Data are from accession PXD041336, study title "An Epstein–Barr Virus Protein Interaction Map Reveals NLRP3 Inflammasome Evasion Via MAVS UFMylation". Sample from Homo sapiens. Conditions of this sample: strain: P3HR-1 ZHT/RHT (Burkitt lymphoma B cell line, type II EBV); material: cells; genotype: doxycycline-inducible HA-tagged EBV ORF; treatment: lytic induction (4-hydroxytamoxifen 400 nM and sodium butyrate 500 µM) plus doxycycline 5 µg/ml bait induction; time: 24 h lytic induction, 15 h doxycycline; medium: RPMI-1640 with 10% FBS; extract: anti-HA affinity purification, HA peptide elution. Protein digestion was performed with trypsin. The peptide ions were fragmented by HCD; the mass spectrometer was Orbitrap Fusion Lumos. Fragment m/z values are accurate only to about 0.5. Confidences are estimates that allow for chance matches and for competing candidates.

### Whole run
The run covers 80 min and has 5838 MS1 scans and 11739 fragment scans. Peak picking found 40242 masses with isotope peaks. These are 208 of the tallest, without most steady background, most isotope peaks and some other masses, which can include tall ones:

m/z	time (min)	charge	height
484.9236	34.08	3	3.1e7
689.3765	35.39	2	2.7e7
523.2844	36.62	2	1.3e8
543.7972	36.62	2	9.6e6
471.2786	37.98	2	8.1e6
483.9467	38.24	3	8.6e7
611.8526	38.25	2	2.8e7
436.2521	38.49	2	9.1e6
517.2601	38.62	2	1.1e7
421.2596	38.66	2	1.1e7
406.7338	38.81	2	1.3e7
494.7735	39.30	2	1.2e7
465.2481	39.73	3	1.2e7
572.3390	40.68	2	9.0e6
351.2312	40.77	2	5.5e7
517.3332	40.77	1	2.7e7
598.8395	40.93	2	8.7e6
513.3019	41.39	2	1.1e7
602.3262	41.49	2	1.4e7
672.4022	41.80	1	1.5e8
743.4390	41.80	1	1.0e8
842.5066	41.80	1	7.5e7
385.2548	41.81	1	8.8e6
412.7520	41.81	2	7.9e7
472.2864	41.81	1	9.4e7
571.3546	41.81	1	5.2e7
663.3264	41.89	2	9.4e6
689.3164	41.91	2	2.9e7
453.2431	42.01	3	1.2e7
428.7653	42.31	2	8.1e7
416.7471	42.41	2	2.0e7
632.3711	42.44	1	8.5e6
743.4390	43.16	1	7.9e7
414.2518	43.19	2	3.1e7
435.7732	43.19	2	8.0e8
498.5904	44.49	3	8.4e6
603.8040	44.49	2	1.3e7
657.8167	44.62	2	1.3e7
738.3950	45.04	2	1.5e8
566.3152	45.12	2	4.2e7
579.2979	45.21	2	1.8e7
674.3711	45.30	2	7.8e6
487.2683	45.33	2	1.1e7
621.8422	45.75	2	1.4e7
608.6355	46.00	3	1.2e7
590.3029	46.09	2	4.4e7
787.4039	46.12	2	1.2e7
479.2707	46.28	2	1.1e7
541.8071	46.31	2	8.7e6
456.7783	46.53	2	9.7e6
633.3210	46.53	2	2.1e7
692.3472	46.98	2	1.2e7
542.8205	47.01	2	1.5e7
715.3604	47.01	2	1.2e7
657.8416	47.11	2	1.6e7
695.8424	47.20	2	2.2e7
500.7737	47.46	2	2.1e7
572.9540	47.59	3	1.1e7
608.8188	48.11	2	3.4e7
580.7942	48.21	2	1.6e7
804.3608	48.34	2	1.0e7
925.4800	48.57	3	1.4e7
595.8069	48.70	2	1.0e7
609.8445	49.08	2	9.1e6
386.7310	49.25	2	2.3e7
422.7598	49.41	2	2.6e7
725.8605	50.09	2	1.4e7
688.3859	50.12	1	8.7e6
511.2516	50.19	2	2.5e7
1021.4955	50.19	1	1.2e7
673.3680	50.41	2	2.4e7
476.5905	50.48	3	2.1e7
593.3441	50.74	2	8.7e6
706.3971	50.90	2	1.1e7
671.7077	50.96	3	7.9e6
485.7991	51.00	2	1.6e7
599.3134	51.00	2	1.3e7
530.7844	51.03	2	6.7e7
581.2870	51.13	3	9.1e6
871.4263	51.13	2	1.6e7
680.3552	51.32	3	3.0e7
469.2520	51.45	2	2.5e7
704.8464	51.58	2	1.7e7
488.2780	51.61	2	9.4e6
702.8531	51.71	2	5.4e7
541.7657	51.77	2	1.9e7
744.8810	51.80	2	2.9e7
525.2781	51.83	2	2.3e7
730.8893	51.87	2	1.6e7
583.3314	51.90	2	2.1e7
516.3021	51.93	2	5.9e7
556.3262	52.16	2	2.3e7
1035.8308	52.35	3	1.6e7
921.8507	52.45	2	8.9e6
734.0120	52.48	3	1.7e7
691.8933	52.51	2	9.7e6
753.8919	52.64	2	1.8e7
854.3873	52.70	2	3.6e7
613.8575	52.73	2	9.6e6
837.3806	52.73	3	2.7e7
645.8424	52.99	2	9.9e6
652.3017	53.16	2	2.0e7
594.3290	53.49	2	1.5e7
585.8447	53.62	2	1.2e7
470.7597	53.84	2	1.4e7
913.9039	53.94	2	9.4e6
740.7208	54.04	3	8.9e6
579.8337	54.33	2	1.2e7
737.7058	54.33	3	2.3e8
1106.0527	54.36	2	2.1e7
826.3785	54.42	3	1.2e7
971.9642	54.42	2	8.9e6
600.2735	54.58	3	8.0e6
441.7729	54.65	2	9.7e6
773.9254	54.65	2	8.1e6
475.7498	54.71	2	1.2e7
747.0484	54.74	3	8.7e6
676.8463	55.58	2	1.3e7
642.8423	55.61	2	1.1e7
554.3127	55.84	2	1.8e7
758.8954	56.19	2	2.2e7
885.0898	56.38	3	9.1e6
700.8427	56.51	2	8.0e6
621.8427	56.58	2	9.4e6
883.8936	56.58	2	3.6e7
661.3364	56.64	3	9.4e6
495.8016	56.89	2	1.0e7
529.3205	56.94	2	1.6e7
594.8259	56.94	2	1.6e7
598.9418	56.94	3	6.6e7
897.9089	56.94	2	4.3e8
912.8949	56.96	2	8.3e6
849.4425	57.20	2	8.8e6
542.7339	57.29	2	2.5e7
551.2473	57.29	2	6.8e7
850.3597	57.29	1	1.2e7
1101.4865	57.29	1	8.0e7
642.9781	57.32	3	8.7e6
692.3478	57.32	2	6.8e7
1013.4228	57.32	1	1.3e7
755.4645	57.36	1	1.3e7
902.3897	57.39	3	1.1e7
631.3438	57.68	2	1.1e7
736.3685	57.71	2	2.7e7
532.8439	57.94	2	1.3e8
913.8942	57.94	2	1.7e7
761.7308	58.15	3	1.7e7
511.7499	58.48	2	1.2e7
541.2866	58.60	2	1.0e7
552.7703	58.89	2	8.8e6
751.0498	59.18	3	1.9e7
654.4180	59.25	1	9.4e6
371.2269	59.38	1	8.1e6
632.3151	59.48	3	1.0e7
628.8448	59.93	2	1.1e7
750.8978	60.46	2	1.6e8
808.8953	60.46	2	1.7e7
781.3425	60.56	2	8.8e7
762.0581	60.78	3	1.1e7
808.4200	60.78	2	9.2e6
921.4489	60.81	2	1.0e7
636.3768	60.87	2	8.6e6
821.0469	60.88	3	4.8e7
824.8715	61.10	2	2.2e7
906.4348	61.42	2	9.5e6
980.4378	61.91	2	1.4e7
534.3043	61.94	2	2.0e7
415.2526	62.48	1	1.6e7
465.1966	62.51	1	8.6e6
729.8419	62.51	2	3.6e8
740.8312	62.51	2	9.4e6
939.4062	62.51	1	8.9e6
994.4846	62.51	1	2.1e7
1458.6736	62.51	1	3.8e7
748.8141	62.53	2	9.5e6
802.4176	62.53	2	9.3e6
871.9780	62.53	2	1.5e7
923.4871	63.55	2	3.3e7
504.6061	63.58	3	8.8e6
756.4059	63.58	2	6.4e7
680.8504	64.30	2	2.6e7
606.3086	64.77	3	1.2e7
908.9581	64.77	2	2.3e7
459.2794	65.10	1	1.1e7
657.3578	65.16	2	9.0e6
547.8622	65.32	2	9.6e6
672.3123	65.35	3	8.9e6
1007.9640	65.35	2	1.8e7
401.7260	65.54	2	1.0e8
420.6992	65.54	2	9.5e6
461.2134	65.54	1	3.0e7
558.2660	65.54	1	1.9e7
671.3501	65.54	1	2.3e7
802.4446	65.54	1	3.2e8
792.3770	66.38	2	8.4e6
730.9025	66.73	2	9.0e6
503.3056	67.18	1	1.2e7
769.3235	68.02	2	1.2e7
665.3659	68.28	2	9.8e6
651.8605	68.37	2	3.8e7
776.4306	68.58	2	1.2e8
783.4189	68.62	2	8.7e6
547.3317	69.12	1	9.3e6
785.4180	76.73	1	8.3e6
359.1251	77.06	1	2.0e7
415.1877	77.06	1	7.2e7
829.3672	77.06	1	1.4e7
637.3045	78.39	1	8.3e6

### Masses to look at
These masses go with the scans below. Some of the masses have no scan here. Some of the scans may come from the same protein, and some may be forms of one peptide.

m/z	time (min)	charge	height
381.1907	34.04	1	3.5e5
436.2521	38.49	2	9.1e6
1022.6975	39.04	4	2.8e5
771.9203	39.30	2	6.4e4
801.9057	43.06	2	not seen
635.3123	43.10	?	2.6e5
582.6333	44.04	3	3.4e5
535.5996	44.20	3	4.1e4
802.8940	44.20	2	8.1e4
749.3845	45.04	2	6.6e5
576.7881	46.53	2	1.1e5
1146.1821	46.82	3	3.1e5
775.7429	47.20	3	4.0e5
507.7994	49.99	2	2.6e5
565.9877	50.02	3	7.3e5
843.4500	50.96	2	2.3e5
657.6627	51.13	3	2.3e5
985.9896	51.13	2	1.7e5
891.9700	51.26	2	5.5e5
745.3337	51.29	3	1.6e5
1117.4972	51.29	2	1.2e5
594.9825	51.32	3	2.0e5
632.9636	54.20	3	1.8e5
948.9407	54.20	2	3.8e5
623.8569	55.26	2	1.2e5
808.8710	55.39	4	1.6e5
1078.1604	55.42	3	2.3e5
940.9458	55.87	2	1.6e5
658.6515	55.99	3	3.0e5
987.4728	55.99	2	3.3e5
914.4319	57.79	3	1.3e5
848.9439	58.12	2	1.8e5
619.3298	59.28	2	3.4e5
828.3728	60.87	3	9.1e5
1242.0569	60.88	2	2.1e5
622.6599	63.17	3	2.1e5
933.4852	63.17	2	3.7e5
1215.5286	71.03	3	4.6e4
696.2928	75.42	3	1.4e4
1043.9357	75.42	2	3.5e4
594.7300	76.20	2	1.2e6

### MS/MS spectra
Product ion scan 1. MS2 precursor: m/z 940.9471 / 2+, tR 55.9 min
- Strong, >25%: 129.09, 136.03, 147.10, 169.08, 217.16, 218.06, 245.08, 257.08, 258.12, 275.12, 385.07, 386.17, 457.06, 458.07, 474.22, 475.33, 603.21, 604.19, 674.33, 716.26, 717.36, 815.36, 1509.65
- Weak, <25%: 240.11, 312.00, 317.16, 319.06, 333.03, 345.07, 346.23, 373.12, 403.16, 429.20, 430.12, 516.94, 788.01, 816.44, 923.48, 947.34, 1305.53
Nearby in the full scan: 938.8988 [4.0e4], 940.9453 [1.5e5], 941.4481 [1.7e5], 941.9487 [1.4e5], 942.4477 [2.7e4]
Proposed peptide: LMQGFNEDMVIEAQQK, probability 99%
Ion assignments: 129.09 [y1-H2O]; 147.10 [y1]; 217.16 [a2]; 245.08 [b2]; 257.08 [y2-H2O]; 275.12 [y2]; 345.07 [a3]; 373.12 [b3]; 385.07 [y3-H2O]; 386.17 [y3-NH3]; 403.16 [y3]; 430.12 [b4]; 474.22 [y4]; 603.21 [y5]; 604.19 [y5 isotope]; 674.33 [b6-NH3]; 716.26 [y6]; 815.36 [y7]; 816.44 [y7 isotope]

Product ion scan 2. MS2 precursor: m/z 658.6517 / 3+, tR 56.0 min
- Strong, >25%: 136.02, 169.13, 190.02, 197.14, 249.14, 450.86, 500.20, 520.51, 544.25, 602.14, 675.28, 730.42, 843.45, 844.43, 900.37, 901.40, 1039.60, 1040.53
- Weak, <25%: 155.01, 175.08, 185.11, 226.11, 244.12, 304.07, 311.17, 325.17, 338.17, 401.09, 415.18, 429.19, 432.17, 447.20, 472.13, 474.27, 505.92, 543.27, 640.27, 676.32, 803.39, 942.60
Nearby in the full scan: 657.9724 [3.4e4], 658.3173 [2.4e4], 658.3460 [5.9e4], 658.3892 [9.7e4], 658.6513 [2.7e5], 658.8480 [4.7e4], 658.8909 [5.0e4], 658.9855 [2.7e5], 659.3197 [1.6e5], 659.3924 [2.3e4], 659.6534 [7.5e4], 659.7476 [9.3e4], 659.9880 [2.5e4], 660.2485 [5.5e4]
Proposed peptide: (ac)-M(ox)NPVYSPVQPGAPYGNPK, probability 99%
Ion assignments: 136.02 [Imm-Y]; 190.02 [b1]; 226.11 [y2-H2O]; 244.12 [y2]; 304.07 [b2]; 338.17 [y6++]; 401.09 [b3]; 415.18 [y4]; 450.86 [y9++]; 500.20 [b4]; 675.28 [y6]; 676.32 [y6 isotope]; 803.39 [y8]; 900.37 [y9]; 901.40 [y9 isotope]

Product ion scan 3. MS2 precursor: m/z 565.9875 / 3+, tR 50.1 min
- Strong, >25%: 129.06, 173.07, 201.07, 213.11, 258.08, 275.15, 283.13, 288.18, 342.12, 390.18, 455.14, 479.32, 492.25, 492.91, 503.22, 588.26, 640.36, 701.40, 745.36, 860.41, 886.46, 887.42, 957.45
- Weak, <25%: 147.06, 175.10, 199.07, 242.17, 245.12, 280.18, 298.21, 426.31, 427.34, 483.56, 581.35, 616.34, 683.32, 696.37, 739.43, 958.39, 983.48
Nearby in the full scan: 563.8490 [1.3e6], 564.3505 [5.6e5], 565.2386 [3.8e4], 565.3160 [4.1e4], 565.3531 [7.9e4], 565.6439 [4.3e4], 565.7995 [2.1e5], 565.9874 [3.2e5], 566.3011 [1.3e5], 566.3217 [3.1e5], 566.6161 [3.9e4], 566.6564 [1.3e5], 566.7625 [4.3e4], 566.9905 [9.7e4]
Proposed peptide: SIIKPTVPDEIIDQK, probability 99%
Ion assignments: 129.06 [y1-H2O]; 147.06 [y1]; 173.07 [a2]; 201.07 [b2]; 258.08 [y2-NH3]; 275.15 [y2]; 390.18 [y3]; 479.32 [y8++]; 503.22 [y4]; 588.26 [b11-H2O++]; 616.34 [y5]; 640.36 [b6]; 683.32 [y12-NH3++ or y12-H2O++]; 739.43 [b7]; 745.36 [y6]; 860.41 [y7]; 957.45 [y8]; 958.39 [y8 isotope]

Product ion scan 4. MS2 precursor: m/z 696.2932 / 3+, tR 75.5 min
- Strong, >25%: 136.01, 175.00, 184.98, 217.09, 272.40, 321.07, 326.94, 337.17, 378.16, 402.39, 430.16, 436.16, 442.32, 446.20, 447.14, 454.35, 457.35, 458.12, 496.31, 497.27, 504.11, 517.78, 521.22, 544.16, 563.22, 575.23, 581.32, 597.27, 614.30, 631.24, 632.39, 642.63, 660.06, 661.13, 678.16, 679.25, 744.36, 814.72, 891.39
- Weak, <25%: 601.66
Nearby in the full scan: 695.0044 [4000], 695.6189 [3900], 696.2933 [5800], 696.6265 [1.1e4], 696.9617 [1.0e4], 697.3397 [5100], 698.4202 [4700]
Proposed peptide: (ac)-MFGAGDEDDTDFLSPSGGAR, probability 90%
Ion assignments: 175.00 [y1]; 321.07 [b2]; 378.16 [b3]; 446.20 [y9++]; 447.14 [y5]; 504.11 [y10++]; 544.16 [y6]; 614.30 [y7-NH3]; 631.24 [y7]; 632.39 [y7 isotope]; 744.36 [y8]; 891.39 [y9]

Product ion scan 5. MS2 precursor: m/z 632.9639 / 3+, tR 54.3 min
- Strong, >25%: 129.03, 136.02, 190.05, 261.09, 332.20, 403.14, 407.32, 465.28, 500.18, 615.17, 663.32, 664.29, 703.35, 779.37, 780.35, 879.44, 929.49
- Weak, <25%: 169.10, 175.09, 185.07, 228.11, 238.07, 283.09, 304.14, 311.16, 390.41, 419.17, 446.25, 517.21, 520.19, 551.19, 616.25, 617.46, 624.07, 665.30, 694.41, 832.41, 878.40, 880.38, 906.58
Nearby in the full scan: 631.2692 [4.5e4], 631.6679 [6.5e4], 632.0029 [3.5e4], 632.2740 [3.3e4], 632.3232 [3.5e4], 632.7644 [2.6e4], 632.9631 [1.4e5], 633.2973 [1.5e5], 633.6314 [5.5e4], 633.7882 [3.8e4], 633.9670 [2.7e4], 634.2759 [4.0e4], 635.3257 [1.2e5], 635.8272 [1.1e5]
Proposed peptide: (ac)-M(ox)NPVYSPGSSGVPYANAK, probability 90%
Ion assignments: 129.03 [y1-H2O]; 136.02 [Imm-Y]; 190.05 [b1]; 304.14 [b2]; 332.20 [y3]; 403.14 [y4]; 500.18 [b4]; 663.32 [y6 or b5]; 906.58 [y9]

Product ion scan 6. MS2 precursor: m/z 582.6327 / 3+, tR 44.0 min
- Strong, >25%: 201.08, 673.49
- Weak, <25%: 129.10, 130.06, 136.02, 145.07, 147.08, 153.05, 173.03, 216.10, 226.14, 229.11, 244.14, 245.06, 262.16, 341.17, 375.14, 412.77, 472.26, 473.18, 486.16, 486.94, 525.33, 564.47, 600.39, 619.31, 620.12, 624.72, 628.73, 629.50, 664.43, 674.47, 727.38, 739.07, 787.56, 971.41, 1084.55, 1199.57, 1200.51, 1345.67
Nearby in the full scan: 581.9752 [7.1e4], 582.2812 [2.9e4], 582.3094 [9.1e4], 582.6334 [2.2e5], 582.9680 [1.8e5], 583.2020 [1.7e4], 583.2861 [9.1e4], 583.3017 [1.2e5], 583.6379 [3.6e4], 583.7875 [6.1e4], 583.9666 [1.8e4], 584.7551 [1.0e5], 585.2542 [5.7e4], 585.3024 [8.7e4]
Proposed peptide: ATPMPSRPSTTPFIDK, probability 90%
Ion assignments: 129.10 [y1-H2O]; 145.07 [a2]; 147.08 [y1]; 173.03 [b2]; 201.08 [b4++]; 244.14 [y2-H2O]; 245.06 [y2-NH3]; 262.16 [y2]; 375.14 [y3]; 525.33 [y14+++]; 564.47 [b11++]; 619.31 [y5]; 620.12 [y5 isotope]; 624.72 [y11++]; 664.43 [y12-H2O++]; 673.49 [y12++]; 739.07 [y13++]; 787.56 [y14++]; 1345.67 [y12]

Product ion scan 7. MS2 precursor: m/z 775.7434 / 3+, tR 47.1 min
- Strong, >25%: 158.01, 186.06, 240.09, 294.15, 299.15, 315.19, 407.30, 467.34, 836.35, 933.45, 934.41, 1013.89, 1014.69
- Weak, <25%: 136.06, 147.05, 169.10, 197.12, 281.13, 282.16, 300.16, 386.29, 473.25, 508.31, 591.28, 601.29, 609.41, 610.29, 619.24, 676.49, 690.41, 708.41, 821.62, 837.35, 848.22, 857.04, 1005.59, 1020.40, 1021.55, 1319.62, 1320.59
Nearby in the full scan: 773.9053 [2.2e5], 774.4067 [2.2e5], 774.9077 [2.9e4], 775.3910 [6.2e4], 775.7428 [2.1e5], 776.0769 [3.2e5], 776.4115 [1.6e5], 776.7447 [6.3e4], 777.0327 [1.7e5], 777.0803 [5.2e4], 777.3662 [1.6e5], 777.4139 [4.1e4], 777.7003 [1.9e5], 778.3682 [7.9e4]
Proposed peptide: NALPPVLTTVNGQSPPEHSAPAK, probability 99%
Ion assignments: 147.05 [y1]; 158.01 [a2]; 169.10 [b2-NH3]; 186.06 [b2]; 281.13 [b3-H2O]; 282.16 [b3-NH3]; 299.15 [b3]; 315.19 [y3]; 386.29 [y4]; 467.34 [y9++]; 473.25 [y5]; 610.29 [y6]; 676.49 [y20+++]; 836.35 [y8]; 837.35 [y8 isotope]; 933.45 [y9]; 934.41 [y9 isotope]; 1013.89 [y20++]; 1020.40 [y10]; 1021.55 [y10 isotope]; 1319.62 [y13]

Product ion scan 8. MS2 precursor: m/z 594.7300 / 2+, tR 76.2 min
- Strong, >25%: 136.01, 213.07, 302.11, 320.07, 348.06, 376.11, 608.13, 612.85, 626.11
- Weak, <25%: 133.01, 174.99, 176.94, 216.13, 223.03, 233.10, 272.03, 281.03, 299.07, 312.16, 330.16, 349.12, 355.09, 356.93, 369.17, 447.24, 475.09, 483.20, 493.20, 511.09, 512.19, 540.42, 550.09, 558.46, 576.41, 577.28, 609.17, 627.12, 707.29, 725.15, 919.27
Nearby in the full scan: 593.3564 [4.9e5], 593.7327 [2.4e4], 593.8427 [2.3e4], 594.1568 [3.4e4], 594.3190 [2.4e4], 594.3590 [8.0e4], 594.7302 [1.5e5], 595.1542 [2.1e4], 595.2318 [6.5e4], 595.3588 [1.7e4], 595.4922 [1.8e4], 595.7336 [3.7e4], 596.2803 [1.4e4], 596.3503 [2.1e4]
Proposed peptide: none found

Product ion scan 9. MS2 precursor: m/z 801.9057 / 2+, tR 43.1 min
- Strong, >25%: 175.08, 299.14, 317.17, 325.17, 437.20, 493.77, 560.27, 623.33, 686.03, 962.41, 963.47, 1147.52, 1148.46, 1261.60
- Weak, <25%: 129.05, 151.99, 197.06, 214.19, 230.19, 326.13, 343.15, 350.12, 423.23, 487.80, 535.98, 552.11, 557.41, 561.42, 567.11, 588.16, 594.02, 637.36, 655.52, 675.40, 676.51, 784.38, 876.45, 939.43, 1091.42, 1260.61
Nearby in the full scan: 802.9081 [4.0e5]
Proposed peptide: ITQLGQSAEDLQGSR, probability 90%
Ion assignments: 175.08 [y1]; 197.06 [b2-H2O]; 325.17 [b3-H2O]; 343.15 [b3]; 560.27 [y5]; 623.33 [b6-H2O]; 675.40 [y6]; 686.03 [y13-H2O++]; 962.41 [y9]; 1147.52 [y11]; 1260.61 [y12]

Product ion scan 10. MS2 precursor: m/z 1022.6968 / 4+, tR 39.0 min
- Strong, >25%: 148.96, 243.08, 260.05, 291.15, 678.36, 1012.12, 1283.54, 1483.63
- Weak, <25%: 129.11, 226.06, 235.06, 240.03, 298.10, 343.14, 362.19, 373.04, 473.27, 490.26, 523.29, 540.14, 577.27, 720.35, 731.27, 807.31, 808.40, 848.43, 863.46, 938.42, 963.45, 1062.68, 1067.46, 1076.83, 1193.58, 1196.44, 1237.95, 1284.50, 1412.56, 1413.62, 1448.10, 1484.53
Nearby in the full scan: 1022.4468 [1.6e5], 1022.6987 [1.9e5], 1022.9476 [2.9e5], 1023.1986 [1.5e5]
Proposed peptide: MQVDQEEPHVEEQQQQTPAENKAESEEMETSQAGSK picked at isotope +1, probability 80%
Ion assignments: 129.11 [y1-H2O]; 243.08 [b2-NH3]; 260.05 [b2]; 291.15 [y3]; 362.19 [y4]; 473.27 [y5-NH3]; 490.26 [y5]; 577.27 [y6]; 678.36 [y7]; 731.27 [b6]; 807.31 [y8]; 808.40 [y8 isotope]; 863.46 [y16++]; 938.42 [y9]; 963.45 [y18++]; 1012.12 [y19++]; 1062.68 [y20++]; 1067.46 [y10]; 1076.83 [y29+++]; 1193.58 [b10]; 1196.44 [y11]; 1283.54 [y12]; 1284.50 [y12 isotope]; 1412.56 [y13]; 1413.62 [y13 isotope]; 1448.10 [y26++]; 1483.63 [y14]; 1484.53 [y14 isotope]

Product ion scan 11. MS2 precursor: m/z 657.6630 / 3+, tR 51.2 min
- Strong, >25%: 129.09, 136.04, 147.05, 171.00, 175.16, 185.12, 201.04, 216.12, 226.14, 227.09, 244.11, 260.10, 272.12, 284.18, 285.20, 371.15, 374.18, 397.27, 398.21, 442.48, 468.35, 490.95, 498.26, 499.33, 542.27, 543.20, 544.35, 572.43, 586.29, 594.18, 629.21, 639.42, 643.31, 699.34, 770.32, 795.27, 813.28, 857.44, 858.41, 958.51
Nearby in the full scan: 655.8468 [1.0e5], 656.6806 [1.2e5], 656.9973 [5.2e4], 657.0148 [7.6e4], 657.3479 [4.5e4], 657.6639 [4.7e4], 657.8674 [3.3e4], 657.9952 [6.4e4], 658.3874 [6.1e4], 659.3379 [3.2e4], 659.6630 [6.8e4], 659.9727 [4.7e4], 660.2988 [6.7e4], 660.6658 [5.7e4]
Proposed peptide: QPSGDSGLAAETSAISQVPR, probability 99%
Ion assignments: 175.16 [y1]; 226.14 [b2]; 272.12 [y2]; 371.15 [y3]; 442.48 [b10++]; 498.26 [b11-H2O++]; 499.33 [y4]; 586.29 [y5]; 629.21 [b7]; 699.34 [y6]; 770.32 [y7]; 795.27 [b9-H2O]; 813.28 [b9]; 857.44 [y8]; 858.41 [y8 isotope]; 958.51 [y9]

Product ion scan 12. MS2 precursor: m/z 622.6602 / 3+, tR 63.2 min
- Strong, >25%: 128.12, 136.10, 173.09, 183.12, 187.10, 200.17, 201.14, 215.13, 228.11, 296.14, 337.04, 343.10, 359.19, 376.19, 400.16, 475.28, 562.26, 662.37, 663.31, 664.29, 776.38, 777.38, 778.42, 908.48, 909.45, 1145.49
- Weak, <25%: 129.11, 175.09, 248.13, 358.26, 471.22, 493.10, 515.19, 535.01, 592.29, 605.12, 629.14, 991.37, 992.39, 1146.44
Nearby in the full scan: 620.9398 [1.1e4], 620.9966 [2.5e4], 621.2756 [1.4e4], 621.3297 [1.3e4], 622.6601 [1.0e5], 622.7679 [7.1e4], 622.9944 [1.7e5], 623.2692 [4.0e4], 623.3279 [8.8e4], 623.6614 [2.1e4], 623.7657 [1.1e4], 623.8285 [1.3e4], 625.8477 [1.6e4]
Proposed peptide: VTLYDPMNGVLTSVQTK, probability 99%
Ion assignments: 136.10 [Imm-Y]; 173.09 [a2]; 183.12 [b2-H2O]; 201.14 [b2]; 248.13 [y2]; 296.14 [b3-H2O]; 358.26 [y3-H2O]; 359.19 [y3-NH3]; 376.19 [y3]; 475.28 [y4]; 562.26 [y5]; 592.29 [b5]; 663.31 [y6]; 664.29 [y6 isotope]; 776.38 [y7]; 991.37 [b9]

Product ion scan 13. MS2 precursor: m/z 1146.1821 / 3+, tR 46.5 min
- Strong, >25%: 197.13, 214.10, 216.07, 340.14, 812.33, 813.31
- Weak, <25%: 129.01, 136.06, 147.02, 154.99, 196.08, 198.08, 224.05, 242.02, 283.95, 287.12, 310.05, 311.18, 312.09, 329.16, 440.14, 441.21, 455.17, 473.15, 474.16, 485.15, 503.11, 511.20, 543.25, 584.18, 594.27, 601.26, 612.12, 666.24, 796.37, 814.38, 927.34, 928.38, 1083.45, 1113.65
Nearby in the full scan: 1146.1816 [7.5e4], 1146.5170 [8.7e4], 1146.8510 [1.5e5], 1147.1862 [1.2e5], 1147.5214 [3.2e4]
Proposed peptide: QLSQATAAATNHTTDN(deam)GVGPEEESVDPNQYYK, probability 50% or QLSQATAAATNHTTDNGVGPEEESVDPN(deam)QYYK, probability 15% or QLSQATAAATN(deam)HTTDNGVGPEEESVDPNQYYK, probability 10% or QLSQ(deam)ATAAATNHTTDNGVGPEEESVDPNQYYK, probability 5%
Localization is not certain.
Ion assignments (first sequence): 129.01 [y1-H2O]; 136.06 [Imm-Y]; 147.02 [y1]; 214.10 [a2]; 224.05 [b2-H2O]; 242.02 [b2]; 310.05 [y2]; 312.09 [b3-NH3]; 329.16 [b3]; 440.14 [b4-NH3]; 455.17 [y3-H2O]; 473.15 [y3]; 511.20 [b5-NH3]; 584.18 [y4-NH3]; 601.26 [y4]; 812.33 [y6]; 813.31 [y6 isotope]; 927.34 [y7]

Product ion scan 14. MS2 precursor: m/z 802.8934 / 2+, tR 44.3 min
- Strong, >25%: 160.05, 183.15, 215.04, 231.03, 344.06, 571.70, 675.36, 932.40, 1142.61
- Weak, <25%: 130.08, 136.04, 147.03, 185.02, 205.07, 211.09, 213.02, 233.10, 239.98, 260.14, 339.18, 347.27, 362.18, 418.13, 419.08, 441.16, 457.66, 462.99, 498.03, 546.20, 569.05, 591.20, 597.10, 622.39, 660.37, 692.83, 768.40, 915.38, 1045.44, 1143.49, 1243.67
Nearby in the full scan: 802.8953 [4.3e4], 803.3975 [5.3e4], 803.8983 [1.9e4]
Proposed peptide: MTETPIQEEQASIK, probability 99%
Ion assignments: 130.08 [y1-NH3]; 147.03 [y1]; 205.07 [a2]; 215.04 [b2-H2O]; 233.10 [b2]; 260.14 [y2]; 344.06 [b3-H2O]; 347.27 [y3]; 362.18 [b3]; 418.13 [y4]; 462.99 [b4]; 546.20 [y5]; 571.70 [y10++]; 622.39 [y11++]; 675.36 [y6]; 915.38 [y8-NH3]; 932.40 [y8]; 1045.44 [y9]; 1142.61 [y10]; 1143.49 [y10 isotope]; 1243.67 [y11]

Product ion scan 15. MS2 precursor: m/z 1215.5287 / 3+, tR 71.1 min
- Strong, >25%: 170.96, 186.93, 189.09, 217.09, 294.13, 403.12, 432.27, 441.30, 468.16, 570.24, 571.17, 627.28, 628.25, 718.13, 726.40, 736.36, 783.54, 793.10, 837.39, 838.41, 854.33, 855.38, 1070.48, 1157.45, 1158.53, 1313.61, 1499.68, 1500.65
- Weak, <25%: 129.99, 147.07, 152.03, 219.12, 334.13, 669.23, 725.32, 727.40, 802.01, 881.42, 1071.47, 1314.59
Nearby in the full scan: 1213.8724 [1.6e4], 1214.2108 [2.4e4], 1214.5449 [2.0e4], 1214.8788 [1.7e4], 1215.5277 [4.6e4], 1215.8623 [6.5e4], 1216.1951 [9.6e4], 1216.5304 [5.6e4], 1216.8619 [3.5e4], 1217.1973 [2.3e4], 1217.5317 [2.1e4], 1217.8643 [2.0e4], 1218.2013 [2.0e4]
Proposed peptide: TDADSESDNSDNNTIFVQGLGEGVSTDQVGEFFK + a sodium ion in place of a proton (+21.982 Da) (site open), probability 40%
Ion assignments: 129.99 [y1-NH3]; 147.07 [y1]; 189.09 [a2]; 217.09 [b2]; 294.13 [y2]; 403.12 [b4]; 441.30 [y3]; 570.24 [y4]; 627.28 [y5]; 726.40 [y6]; 727.40 [y6 isotope]; 837.39 [y7-NH3]; 854.33 [y7]; 1070.48 [y9]; 1071.47 [y9 isotope]; 1157.45 [y10]; 1313.61 [y12]; 1314.59 [y12 isotope]; 1499.68 [y14]; 1500.65 [b29-H2O++]

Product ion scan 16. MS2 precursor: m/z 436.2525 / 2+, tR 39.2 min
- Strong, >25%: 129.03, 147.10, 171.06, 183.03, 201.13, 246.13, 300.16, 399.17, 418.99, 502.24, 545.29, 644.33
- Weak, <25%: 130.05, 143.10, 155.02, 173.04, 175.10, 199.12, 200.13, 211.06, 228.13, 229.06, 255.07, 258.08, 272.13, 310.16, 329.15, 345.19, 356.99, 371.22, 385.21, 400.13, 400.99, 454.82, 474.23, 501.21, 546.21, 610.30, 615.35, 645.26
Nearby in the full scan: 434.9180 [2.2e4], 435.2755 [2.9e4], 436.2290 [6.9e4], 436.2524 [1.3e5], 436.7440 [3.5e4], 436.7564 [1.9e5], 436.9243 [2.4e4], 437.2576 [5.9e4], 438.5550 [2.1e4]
Proposed peptide: EVAATRPK, probability 70%
Ion assignments: 129.03 [y1-H2O]; 147.10 [y1]; 201.13 [a2]; 211.06 [b2-H2O]; 229.06 [b2]; 272.13 [a3]; 300.16 [b3]; 371.22 [b4]; 501.21 [y4]; 610.30 [b6-H2O]

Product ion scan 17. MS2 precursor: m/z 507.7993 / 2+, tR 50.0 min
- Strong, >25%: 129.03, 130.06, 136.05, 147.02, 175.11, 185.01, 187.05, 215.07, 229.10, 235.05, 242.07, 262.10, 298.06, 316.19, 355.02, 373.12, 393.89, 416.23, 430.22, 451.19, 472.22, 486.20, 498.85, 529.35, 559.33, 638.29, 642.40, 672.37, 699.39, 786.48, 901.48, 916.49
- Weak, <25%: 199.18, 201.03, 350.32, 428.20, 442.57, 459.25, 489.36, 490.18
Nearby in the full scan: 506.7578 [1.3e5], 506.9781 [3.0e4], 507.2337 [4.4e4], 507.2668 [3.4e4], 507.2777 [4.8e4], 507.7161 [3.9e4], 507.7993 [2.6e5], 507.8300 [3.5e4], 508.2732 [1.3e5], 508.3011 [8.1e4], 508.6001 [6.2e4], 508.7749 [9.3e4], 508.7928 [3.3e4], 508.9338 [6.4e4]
Proposed peptide: (ac)-ADSGLLLKR, probability 99%
Ion assignments: 175.11 [y1]; 201.03 [a2]; 229.10 [b2]; 298.06 [b3-H2O]; 316.19 [b3]; 350.32 [y6++]; 373.12 [b4]; 393.89 [y7++]; 416.23 [y3]; 451.19 [y8++]; 486.20 [b5]; 498.85 [p-H2O++]; 529.35 [y4]; 642.40 [y5]; 699.39 [y6]; 786.48 [y7]; 901.48 [y8]

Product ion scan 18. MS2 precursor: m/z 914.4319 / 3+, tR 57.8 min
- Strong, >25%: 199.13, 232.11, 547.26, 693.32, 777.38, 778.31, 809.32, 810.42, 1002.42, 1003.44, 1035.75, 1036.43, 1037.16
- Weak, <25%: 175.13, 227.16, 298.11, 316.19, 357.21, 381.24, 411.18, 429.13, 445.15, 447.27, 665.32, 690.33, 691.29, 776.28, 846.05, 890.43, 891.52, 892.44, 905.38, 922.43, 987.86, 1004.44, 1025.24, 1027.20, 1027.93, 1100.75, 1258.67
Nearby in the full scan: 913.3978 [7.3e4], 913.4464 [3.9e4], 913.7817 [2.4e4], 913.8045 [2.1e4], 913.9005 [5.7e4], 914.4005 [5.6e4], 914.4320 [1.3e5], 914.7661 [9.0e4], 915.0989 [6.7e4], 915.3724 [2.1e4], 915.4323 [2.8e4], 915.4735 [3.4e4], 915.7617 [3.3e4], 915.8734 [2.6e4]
Proposed peptide: no confident match

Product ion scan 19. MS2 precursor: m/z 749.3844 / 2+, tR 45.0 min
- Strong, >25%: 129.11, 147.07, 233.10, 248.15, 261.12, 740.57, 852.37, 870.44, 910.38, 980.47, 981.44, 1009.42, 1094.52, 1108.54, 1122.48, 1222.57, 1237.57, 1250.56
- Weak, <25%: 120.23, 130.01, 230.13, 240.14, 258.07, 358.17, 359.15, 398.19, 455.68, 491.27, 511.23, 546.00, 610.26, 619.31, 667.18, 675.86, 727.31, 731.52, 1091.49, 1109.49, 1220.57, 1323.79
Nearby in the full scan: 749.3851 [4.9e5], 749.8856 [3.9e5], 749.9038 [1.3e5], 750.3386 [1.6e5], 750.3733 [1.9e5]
Proposed peptide: KEHHSPHGPTRSK, probability 60% or KASPEPPDSAEGALK picked at isotope +1, probability 5%
The evidence is split between these peptides.
Ion assignments (first sequence): 129.11 [y1-H2O]; 147.07 [y1]; 230.13 [a2]; 240.14 [b2-H2O]; 258.07 [b2]; 455.68 [b8++]; 491.27 [y4]; 619.31 [b5]; 740.57 [p-H2O++]; 910.38 [b8]; 1091.49 [b10-NH3]; 1108.54 [b10]; 1109.49 [b10 isotope]

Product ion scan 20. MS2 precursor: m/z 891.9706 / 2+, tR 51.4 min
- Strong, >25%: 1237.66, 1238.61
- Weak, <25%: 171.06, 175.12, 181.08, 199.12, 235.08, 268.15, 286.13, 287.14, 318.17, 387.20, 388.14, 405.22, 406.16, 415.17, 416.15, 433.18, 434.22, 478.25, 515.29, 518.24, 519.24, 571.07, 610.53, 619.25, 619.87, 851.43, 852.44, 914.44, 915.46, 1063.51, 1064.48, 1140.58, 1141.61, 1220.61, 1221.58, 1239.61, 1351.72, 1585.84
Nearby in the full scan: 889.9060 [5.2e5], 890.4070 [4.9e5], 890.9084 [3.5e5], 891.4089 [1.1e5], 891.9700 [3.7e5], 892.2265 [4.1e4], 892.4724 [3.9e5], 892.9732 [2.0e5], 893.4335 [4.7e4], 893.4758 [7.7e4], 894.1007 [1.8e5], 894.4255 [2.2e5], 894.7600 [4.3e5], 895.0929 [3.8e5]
Proposed peptide: PTSFLPPEASQLKPDR, probability 99%
Ion assignments: 171.06 [a2]; 175.12 [y1]; 181.08 [b2-H2O]; 199.12 [b2]; 268.15 [b3-H2O]; 286.13 [b3]; 387.20 [y3]; 388.14 [y3 isotope]; 405.22 [a4]; 415.17 [b4-H2O]; 433.18 [b4]; 434.22 [b4 isotope]; 515.29 [y4]; 518.24 [a5]; 571.07 [y10++]; 619.25 [y11++]; 851.43 [b8-H2O]; 852.44 [b8-NH3]; 914.44 [y8]; 1140.58 [y10]; 1220.61 [y11-NH3]; 1221.58 [y11-NH3 isotope]; 1237.66 [y11]

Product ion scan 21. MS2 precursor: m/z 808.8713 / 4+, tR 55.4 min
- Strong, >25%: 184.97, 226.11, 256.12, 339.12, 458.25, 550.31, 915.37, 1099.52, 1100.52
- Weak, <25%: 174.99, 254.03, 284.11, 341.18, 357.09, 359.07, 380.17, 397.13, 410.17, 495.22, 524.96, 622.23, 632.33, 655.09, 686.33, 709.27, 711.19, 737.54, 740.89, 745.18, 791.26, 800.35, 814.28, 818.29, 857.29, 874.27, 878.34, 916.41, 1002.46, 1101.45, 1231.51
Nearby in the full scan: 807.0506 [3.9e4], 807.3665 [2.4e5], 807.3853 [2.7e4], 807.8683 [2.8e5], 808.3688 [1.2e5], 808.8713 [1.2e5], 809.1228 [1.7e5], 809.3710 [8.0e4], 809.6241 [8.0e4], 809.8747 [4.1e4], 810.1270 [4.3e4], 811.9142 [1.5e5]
Proposed peptide: (ac)-AAATADPGAGNPQPGDSSGGGAGGGLPSPGEQELSR, probability 90%
Ion assignments: 174.99 [y1]; 184.97 [b2]; 256.12 [b3]; 339.12 [b4-H2O]; 357.09 [b4]; 410.17 [b5-H2O or y7++]; 458.25 [y8++]; 550.31 [y10++]; 622.23 [b7-H2O]; 632.33 [y5]; 800.35 [y7-H2O]; 818.29 [y7]; 857.29 [y19++]; 915.37 [y8]; 916.41 [y8 isotope]; 1002.46 [y9]; 1099.52 [y10]; 1100.52 [y10 isotope]

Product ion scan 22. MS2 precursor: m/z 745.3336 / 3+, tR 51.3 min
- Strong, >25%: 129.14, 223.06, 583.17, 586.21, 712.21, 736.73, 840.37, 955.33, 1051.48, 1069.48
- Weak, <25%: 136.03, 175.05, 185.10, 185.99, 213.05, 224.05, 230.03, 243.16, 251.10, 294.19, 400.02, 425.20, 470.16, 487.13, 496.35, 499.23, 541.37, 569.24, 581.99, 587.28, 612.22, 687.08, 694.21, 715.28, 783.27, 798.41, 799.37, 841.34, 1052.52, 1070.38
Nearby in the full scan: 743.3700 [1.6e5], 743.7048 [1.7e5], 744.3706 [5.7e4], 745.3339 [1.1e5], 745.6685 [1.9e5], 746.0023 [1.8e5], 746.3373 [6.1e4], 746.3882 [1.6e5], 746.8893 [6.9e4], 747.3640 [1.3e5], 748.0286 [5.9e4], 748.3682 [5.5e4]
Proposed peptide: SYPSSTNVETVNDGAESAMFK, probability 99%
Ion assignments: 136.03 [Imm-Y]; 213.05 [y3++]; 223.06 [a2]; 251.10 [b2]; 294.19 [y2]; 425.20 [y3]; 496.35 [y4]; 583.17 [y5 or b11++]; 694.21 [y6-H2O]; 712.21 [y6]; 783.27 [y7]; 840.37 [y8]; 841.34 [y8 isotope]; 955.33 [y9]; 1069.48 [y10]; 1070.38 [y10 isotope]

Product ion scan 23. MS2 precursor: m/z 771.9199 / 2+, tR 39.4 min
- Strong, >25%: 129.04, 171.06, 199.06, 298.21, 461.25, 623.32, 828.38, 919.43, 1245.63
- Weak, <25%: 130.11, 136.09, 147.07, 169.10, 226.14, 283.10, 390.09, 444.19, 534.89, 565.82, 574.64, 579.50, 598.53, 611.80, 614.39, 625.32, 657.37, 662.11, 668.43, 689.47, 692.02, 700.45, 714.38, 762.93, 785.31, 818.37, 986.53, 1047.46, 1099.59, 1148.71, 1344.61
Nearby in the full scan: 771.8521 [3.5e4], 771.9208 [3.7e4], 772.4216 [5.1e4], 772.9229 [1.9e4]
Proposed peptide: TPVPTKTEEVSNLK, probability 99%
Ion assignments: 129.04 [y1-H2O]; 147.07 [y1]; 171.06 [a2]; 199.06 [b2]; 298.21 [b3]; 444.19 [y4-NH3]; 461.25 [y4]; 565.82 [y10-H2O++]; 614.39 [y11-H2O++]; 623.32 [y11++]; 689.47 [y6]; 762.93 [p-H2O++]; 818.37 [y7]; 919.43 [y8]; 1047.46 [y9]; 1148.71 [y10]; 1245.63 [y11]; 1344.61 [y12]

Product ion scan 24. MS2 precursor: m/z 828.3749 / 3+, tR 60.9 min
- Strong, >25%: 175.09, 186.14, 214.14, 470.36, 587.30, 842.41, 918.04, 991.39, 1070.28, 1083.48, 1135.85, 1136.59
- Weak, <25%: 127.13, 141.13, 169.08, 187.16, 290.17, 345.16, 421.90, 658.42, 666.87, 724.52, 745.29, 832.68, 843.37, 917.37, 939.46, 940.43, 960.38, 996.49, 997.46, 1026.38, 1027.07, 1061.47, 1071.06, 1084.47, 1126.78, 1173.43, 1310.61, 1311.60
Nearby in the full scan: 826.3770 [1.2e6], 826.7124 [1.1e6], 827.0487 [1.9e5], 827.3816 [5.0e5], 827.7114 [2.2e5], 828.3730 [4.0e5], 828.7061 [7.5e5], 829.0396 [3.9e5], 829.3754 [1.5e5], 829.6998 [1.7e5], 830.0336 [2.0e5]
Proposed peptide: NVMSAFGLTDDQVSGPPSAPAEDR + a sodium ion in place of a proton (+21.982 Da) (site open), probability 90%
Ion assignments: 175.09 [y1]; 186.14 [a2]; 214.14 [b2]; 290.17 [y2]; 345.16 [b3]; 421.90 [y8++]; 470.36 [y9++]; 587.30 [y5]; 658.42 [y6]; 724.52 [y14++]; 745.29 [y7]; 832.68 [y16++]; 842.41 [y8]; 843.37 [y8 isotope]; 917.37 [y18++]; 939.46 [y9]; 940.43 [y9 isotope]; 991.39 [y19++]; 996.49 [y10]; 1026.38 [y20++]; 1070.28 [y21++]; 1083.48 [y11]; 1084.47 [y11 isotope]; 1135.85 [y22++]; 1173.43 [b11]; 1310.61 [y13]

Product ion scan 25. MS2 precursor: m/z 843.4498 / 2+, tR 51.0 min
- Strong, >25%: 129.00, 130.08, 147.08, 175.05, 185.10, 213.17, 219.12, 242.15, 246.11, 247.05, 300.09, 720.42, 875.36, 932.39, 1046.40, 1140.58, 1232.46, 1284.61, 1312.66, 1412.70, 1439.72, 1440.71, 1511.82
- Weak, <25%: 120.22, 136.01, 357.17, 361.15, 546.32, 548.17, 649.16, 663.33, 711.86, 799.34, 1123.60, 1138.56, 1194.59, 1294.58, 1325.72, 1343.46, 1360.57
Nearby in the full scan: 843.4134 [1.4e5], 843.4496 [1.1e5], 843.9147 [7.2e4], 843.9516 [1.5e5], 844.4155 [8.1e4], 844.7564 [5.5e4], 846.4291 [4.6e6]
Proposed peptide: FVNGQPRPLESSQVK, probability 99%
Ion assignments: 129.00 [y1-H2O]; 147.08 [y1]; 219.12 [a2]; 246.11 [y2]; 357.17 [y3-NH3]; 361.15 [b3]; 546.32 [b5]; 548.17 [y5]; 663.33 [y12++]; 720.42 [y13++]; 799.34 [b7]; 1123.60 [y10-NH3]; 1138.56 [b10]; 1140.58 [y10]; 1284.61 [a12]; 1294.58 [b12-H2O]; 1312.66 [b12]; 1325.72 [y12]; 1439.72 [y13]; 1440.71 [b13]

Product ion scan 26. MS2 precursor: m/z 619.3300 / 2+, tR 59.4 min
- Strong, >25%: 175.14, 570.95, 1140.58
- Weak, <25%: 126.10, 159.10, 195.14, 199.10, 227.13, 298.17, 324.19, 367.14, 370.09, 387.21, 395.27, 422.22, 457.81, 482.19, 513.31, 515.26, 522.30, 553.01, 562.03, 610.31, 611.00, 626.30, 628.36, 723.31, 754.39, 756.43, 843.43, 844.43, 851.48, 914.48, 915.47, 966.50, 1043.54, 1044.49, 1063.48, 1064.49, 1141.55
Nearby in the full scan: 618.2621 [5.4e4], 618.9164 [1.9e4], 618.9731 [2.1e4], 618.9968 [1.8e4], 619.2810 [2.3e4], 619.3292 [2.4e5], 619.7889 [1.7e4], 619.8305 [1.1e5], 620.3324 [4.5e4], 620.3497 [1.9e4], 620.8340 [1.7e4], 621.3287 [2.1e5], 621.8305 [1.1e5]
Against scan 20, this peptide measures about 545.28 Da lighter. The peaks in common include scan 20's y1, y3, y4, y8, y10 and y10++.
Proposed peptide: PPEASQLKPDR, probability 99%
Ion assignments: 175.14 [y1]; 195.14 [b2]; 324.19 [b3]; 367.14 [a4]; 387.21 [y3]; 395.27 [b4]; 422.22 [y7++]; 457.81 [y8++]; 482.19 [b5]; 513.31 [y9-H2O++]; 515.26 [y4]; 522.30 [y9++]; 562.03 [y10-H2O++]; 570.95 [y10++]; 628.36 [y5]; 723.31 [b7]; 756.43 [y6]; 843.43 [y7]; 844.43 [y7 isotope]; 851.48 [b8]; 914.48 [y8]; 915.47 [y8 isotope]; 1043.54 [y9]; 1044.49 [y9 isotope]; 1063.48 [b10]; 1064.49 [b10 isotope]; 1140.58 [y10]; 1141.55 [y10 isotope]

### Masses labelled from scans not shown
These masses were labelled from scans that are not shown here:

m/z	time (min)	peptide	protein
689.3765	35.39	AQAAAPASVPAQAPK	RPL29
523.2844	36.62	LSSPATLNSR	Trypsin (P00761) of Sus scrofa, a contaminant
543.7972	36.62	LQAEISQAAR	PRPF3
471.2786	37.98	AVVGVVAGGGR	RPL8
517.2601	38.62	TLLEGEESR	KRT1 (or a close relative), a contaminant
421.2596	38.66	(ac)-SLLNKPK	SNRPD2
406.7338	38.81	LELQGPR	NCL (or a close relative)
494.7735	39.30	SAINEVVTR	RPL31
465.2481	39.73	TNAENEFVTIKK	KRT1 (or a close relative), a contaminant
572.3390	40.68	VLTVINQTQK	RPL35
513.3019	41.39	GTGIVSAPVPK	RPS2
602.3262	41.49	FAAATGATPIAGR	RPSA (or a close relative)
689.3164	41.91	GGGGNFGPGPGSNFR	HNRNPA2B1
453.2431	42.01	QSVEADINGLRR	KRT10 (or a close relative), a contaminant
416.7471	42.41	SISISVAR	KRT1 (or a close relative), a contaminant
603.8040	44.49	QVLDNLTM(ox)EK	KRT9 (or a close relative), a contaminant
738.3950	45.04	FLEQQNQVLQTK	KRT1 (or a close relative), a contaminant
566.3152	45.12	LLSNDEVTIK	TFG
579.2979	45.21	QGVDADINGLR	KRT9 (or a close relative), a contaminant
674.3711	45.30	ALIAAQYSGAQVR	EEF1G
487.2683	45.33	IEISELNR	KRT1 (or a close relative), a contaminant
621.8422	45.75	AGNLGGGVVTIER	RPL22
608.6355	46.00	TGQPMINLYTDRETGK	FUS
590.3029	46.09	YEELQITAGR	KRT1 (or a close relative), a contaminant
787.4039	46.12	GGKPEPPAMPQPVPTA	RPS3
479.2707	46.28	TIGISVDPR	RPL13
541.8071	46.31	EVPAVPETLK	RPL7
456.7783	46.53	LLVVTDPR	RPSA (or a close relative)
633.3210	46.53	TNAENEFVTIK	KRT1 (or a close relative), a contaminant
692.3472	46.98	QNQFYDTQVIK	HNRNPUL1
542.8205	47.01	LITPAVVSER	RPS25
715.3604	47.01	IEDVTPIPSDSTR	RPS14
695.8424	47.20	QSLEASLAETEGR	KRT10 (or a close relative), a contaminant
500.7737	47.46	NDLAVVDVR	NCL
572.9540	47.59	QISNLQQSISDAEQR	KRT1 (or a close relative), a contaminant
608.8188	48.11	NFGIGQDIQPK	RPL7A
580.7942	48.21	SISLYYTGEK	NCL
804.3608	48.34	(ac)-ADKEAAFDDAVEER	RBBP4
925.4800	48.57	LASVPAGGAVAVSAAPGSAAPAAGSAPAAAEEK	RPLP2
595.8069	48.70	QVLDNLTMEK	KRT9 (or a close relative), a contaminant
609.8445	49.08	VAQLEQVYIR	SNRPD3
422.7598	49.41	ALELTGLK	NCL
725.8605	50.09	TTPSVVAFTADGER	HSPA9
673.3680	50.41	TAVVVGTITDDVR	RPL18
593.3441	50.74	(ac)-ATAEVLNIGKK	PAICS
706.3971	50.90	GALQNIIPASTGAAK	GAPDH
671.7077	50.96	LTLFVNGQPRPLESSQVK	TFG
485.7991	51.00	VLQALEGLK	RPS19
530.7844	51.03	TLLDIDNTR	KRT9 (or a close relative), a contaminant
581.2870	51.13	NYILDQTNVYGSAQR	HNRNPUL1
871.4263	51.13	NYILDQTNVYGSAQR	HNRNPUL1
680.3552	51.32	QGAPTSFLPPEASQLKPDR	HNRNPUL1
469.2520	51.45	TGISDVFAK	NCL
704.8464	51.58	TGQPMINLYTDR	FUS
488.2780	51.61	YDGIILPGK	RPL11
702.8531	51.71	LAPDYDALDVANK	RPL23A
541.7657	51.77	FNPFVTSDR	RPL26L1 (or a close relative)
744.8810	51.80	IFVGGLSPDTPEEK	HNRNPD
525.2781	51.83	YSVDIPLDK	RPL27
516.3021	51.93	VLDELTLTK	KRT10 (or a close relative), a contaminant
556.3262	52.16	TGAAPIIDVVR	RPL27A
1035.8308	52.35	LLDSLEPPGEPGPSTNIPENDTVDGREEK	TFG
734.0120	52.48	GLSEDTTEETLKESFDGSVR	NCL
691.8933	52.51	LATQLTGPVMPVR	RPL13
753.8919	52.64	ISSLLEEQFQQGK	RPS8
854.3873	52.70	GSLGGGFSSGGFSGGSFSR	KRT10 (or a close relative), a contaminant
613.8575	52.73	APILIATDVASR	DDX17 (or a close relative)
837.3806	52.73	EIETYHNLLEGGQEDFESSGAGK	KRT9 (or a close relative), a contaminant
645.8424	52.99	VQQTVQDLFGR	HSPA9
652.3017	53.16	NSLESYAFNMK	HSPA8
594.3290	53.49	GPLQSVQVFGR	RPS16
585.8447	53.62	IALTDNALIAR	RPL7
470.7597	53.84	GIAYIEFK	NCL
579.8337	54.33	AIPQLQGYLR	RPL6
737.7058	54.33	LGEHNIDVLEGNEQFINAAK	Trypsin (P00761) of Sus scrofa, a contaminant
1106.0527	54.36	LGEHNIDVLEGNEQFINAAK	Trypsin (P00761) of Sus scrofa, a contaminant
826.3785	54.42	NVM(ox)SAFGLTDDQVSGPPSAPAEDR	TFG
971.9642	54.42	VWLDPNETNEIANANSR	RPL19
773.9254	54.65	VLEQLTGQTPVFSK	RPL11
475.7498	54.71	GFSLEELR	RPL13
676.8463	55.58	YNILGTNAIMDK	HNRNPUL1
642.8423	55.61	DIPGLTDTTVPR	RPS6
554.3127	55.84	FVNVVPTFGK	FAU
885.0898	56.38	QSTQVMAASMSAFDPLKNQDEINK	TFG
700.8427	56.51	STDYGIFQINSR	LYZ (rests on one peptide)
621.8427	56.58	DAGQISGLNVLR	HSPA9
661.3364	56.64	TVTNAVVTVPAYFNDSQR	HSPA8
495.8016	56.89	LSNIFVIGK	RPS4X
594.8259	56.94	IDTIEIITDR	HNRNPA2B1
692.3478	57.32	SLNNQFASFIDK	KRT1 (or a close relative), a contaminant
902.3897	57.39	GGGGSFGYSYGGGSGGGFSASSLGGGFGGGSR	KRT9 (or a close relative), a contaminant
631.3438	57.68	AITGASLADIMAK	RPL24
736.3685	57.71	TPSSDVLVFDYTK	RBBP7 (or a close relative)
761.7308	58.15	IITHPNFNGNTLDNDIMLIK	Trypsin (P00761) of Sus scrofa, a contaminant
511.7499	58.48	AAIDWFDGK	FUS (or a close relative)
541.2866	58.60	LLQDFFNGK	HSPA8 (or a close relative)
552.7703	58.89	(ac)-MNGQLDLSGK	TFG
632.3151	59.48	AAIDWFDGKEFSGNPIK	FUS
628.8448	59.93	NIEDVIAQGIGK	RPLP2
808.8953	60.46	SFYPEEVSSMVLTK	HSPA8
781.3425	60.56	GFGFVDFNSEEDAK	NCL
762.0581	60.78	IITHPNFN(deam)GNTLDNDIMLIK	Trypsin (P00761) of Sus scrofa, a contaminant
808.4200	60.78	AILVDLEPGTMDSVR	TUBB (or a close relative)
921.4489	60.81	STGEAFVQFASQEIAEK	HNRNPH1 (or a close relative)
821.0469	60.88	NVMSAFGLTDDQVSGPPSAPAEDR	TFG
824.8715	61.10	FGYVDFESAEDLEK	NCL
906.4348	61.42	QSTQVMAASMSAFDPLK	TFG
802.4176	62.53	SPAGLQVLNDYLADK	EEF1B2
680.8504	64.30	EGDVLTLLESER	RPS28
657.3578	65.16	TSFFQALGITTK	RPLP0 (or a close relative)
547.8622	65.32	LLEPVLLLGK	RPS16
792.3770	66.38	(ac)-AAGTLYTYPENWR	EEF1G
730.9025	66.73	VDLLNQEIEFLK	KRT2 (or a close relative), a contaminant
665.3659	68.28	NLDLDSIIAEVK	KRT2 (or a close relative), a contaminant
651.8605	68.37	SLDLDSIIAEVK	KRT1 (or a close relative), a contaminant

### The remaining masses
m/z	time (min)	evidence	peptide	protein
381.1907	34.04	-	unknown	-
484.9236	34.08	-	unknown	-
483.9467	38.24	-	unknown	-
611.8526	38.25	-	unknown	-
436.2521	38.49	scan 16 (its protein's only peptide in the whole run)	EVAATRPK (uncertain)	MAGED4, if the peptide is right (rests on one peptide)
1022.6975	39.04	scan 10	MQVDQEEPHVEEQQQQTPAENKAESEEMETSQAGSK picked at isotope +1 (uncertain)	HSPA4, if the peptide is right
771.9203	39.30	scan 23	TPVPTKTEEVSNLK	LARP1
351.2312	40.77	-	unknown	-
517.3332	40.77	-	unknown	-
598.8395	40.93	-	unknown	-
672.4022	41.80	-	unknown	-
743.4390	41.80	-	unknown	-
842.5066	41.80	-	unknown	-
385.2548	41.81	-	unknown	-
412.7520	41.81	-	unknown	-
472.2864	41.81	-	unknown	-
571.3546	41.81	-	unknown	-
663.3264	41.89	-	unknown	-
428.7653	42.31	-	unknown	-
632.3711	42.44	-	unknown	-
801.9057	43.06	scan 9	ITQLGQSAEDLQGSR	CD72
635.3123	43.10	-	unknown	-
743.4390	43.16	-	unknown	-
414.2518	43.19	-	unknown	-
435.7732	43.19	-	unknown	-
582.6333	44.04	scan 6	ATPMPSRPSTTPFIDK	MAP4
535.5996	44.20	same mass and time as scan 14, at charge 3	MTETPIQEEQASIK	RANBP10
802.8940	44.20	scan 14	MTETPIQEEQASIK	RANBP10
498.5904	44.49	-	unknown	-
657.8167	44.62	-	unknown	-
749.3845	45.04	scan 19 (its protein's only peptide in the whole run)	KEHHSPHGPTRSK (uncertain)	RTN4RL1, if the peptide is right (rests on one peptide)
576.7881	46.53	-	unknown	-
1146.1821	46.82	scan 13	QLSQATAAATNHTTDN(deam)GVGPEEESVDPNQYYK (site uncertain)	KARS1
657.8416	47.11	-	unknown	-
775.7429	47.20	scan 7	NALPPVLTTVNGQSPPEHSAPAK	LARP1
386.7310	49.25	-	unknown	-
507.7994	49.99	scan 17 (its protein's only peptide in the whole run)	(ac)-ADSGLLLKR	NOL9 (rests on one peptide)
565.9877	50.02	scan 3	SIIKPTVPDEIIDQK	AVIL
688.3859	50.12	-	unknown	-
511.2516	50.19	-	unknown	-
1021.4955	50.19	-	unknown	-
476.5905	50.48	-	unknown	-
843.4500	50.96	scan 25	FVNGQPRPLESSQVK	TFG
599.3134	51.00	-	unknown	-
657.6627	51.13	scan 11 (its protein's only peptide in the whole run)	QPSGDSGLAAETSAISQVPR	BCL7A (rests on one peptide)
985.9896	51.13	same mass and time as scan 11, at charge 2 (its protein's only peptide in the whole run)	QPSGDSGLAAETSAISQVPR	BCL7A (rests on one peptide)
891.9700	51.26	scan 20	PTSFLPPEASQLKPDR	HNRNPUL1
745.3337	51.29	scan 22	SYPSSTNVETVNDGAESAMFK	AVIL
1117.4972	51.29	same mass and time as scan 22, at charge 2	SYPSSTNVETVNDGAESAMFK	AVIL
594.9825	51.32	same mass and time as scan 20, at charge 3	PTSFLPPEASQLKPDR	HNRNPUL1
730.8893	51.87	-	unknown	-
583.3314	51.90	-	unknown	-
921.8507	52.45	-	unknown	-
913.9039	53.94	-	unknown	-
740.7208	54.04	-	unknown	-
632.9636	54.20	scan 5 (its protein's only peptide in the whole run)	(ac)-M(ox)NPVYSPGSSGVPYANAK	FAM168B (rests on one peptide)
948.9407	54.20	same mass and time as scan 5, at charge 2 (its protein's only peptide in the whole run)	(ac)-M(ox)NPVYSPGSSGVPYANAK	FAM168B (rests on one peptide)
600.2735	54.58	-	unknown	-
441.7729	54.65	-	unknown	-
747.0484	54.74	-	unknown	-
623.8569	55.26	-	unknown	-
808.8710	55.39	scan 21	(ac)-AAATADPGAGNPQPGDSSGGGAGGGLPSPGEQELSR	RANBP10
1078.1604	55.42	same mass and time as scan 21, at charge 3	(ac)-AAATADPGAGNPQPGDSSGGGAGGGLPSPGEQELSR	RANBP10
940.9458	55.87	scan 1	LMQGFNEDMVIEAQQK	HAT1
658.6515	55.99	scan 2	(ac)-M(ox)NPVYSPVQPGAPYGNPK	FAM168A (or a close relative)
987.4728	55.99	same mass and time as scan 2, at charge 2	(ac)-M(ox)NPVYSPVQPGAPYGNPK	FAM168A (or a close relative)
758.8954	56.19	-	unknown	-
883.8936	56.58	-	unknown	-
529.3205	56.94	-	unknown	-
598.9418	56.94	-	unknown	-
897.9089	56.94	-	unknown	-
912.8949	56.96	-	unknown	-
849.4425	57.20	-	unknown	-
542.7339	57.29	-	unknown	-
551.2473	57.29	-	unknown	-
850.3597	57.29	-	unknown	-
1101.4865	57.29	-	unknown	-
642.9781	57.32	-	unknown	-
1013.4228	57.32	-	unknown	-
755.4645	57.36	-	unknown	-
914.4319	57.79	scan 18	unknown	-
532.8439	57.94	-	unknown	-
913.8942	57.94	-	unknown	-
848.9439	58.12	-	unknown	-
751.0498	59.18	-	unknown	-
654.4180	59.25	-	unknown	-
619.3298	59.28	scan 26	PPEASQLKPDR	HNRNPUL1
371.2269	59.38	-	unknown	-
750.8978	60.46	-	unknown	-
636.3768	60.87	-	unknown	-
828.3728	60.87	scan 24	NVMSAFGLTDDQVSGPPSAPAEDR with a sodium ion in place of a proton (+21.982 Da); the site is not settled	TFG
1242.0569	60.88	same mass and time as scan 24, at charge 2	NVMSAFGLTDDQVSGPPSAPAEDR with a sodium ion in place of a proton (+21.982 Da) (unlocalised)	TFG
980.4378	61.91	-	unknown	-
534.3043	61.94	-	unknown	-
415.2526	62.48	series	probably a PEG-type polymer or detergent, one of a series with steps of C2H4O	-
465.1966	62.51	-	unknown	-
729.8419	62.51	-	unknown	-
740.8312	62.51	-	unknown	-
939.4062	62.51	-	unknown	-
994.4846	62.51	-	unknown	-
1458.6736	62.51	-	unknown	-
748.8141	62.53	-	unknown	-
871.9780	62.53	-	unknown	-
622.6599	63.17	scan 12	VTLYDPMNGVLTSVQTK	NEDD4
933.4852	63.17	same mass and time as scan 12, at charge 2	VTLYDPMNGVLTSVQTK	NEDD4
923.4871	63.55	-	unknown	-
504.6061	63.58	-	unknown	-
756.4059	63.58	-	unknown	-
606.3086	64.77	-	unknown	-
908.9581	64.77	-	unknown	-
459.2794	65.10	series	probably a PEG-type polymer or detergent, one of a series with steps of C2H4O	-
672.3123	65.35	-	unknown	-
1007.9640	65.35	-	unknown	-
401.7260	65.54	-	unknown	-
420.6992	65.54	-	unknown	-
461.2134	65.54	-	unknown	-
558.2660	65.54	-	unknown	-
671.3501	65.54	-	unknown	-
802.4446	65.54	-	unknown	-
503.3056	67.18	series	probably a PEG-type polymer or detergent, one of a series with steps of C2H4O	-
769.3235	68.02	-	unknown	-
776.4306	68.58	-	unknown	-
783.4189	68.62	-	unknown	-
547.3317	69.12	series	probably a PEG-type polymer or detergent, one of a series with steps of C2H4O	-
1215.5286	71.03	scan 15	TDADSESDNSDNNTIFVQGLGEGVSTDQVGEFFK, carrying a sodium ion in place of a proton (+21.982 Da) at an undetermined site (only a guess)	TAF15, if the peptide is right
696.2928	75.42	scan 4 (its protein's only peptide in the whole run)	(ac)-MFGAGDEDDTDFLSPSGGAR	FKBP15 (rests on one peptide)
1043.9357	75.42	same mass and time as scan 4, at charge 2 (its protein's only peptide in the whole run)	(ac)-MFGAGDEDDTDFLSPSGGAR	FKBP15 (rests on one peptide)
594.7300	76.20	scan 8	unknown	-
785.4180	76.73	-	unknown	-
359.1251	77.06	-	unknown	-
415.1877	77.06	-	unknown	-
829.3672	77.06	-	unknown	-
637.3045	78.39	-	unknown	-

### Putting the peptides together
- Scans 3 and 22: 2 peptides of Advillin (AVIL, O75366). These scans cover residues 231-245 and 320-340 of its 819 residues.
- Scans 7 and 23: 2 peptides of La-related protein 1 (LARP1, Q6PKG0). These scans cover residues 130-152 and 526-539 of its 1096 residues.
- Scans 14 and 21: 2 peptides of Ran-binding protein 10 (RANBP10, Q6VN20). These scans cover residues 2-37 and 280-293 of its 620 residues.
- Scans 20 and 26: 2 peptides of Heterogeneous nuclear ribonucleoprotein U-like protein 1 (HNRNPUL1, Q9BUJ2). These scans cover residues 150-165 of its 856 residues.
- Scans 24 and 25: 2 peptides of Protein TFG (TFG, Q92734). These scans cover residues 89-103 and 180-203 of its 400 residues.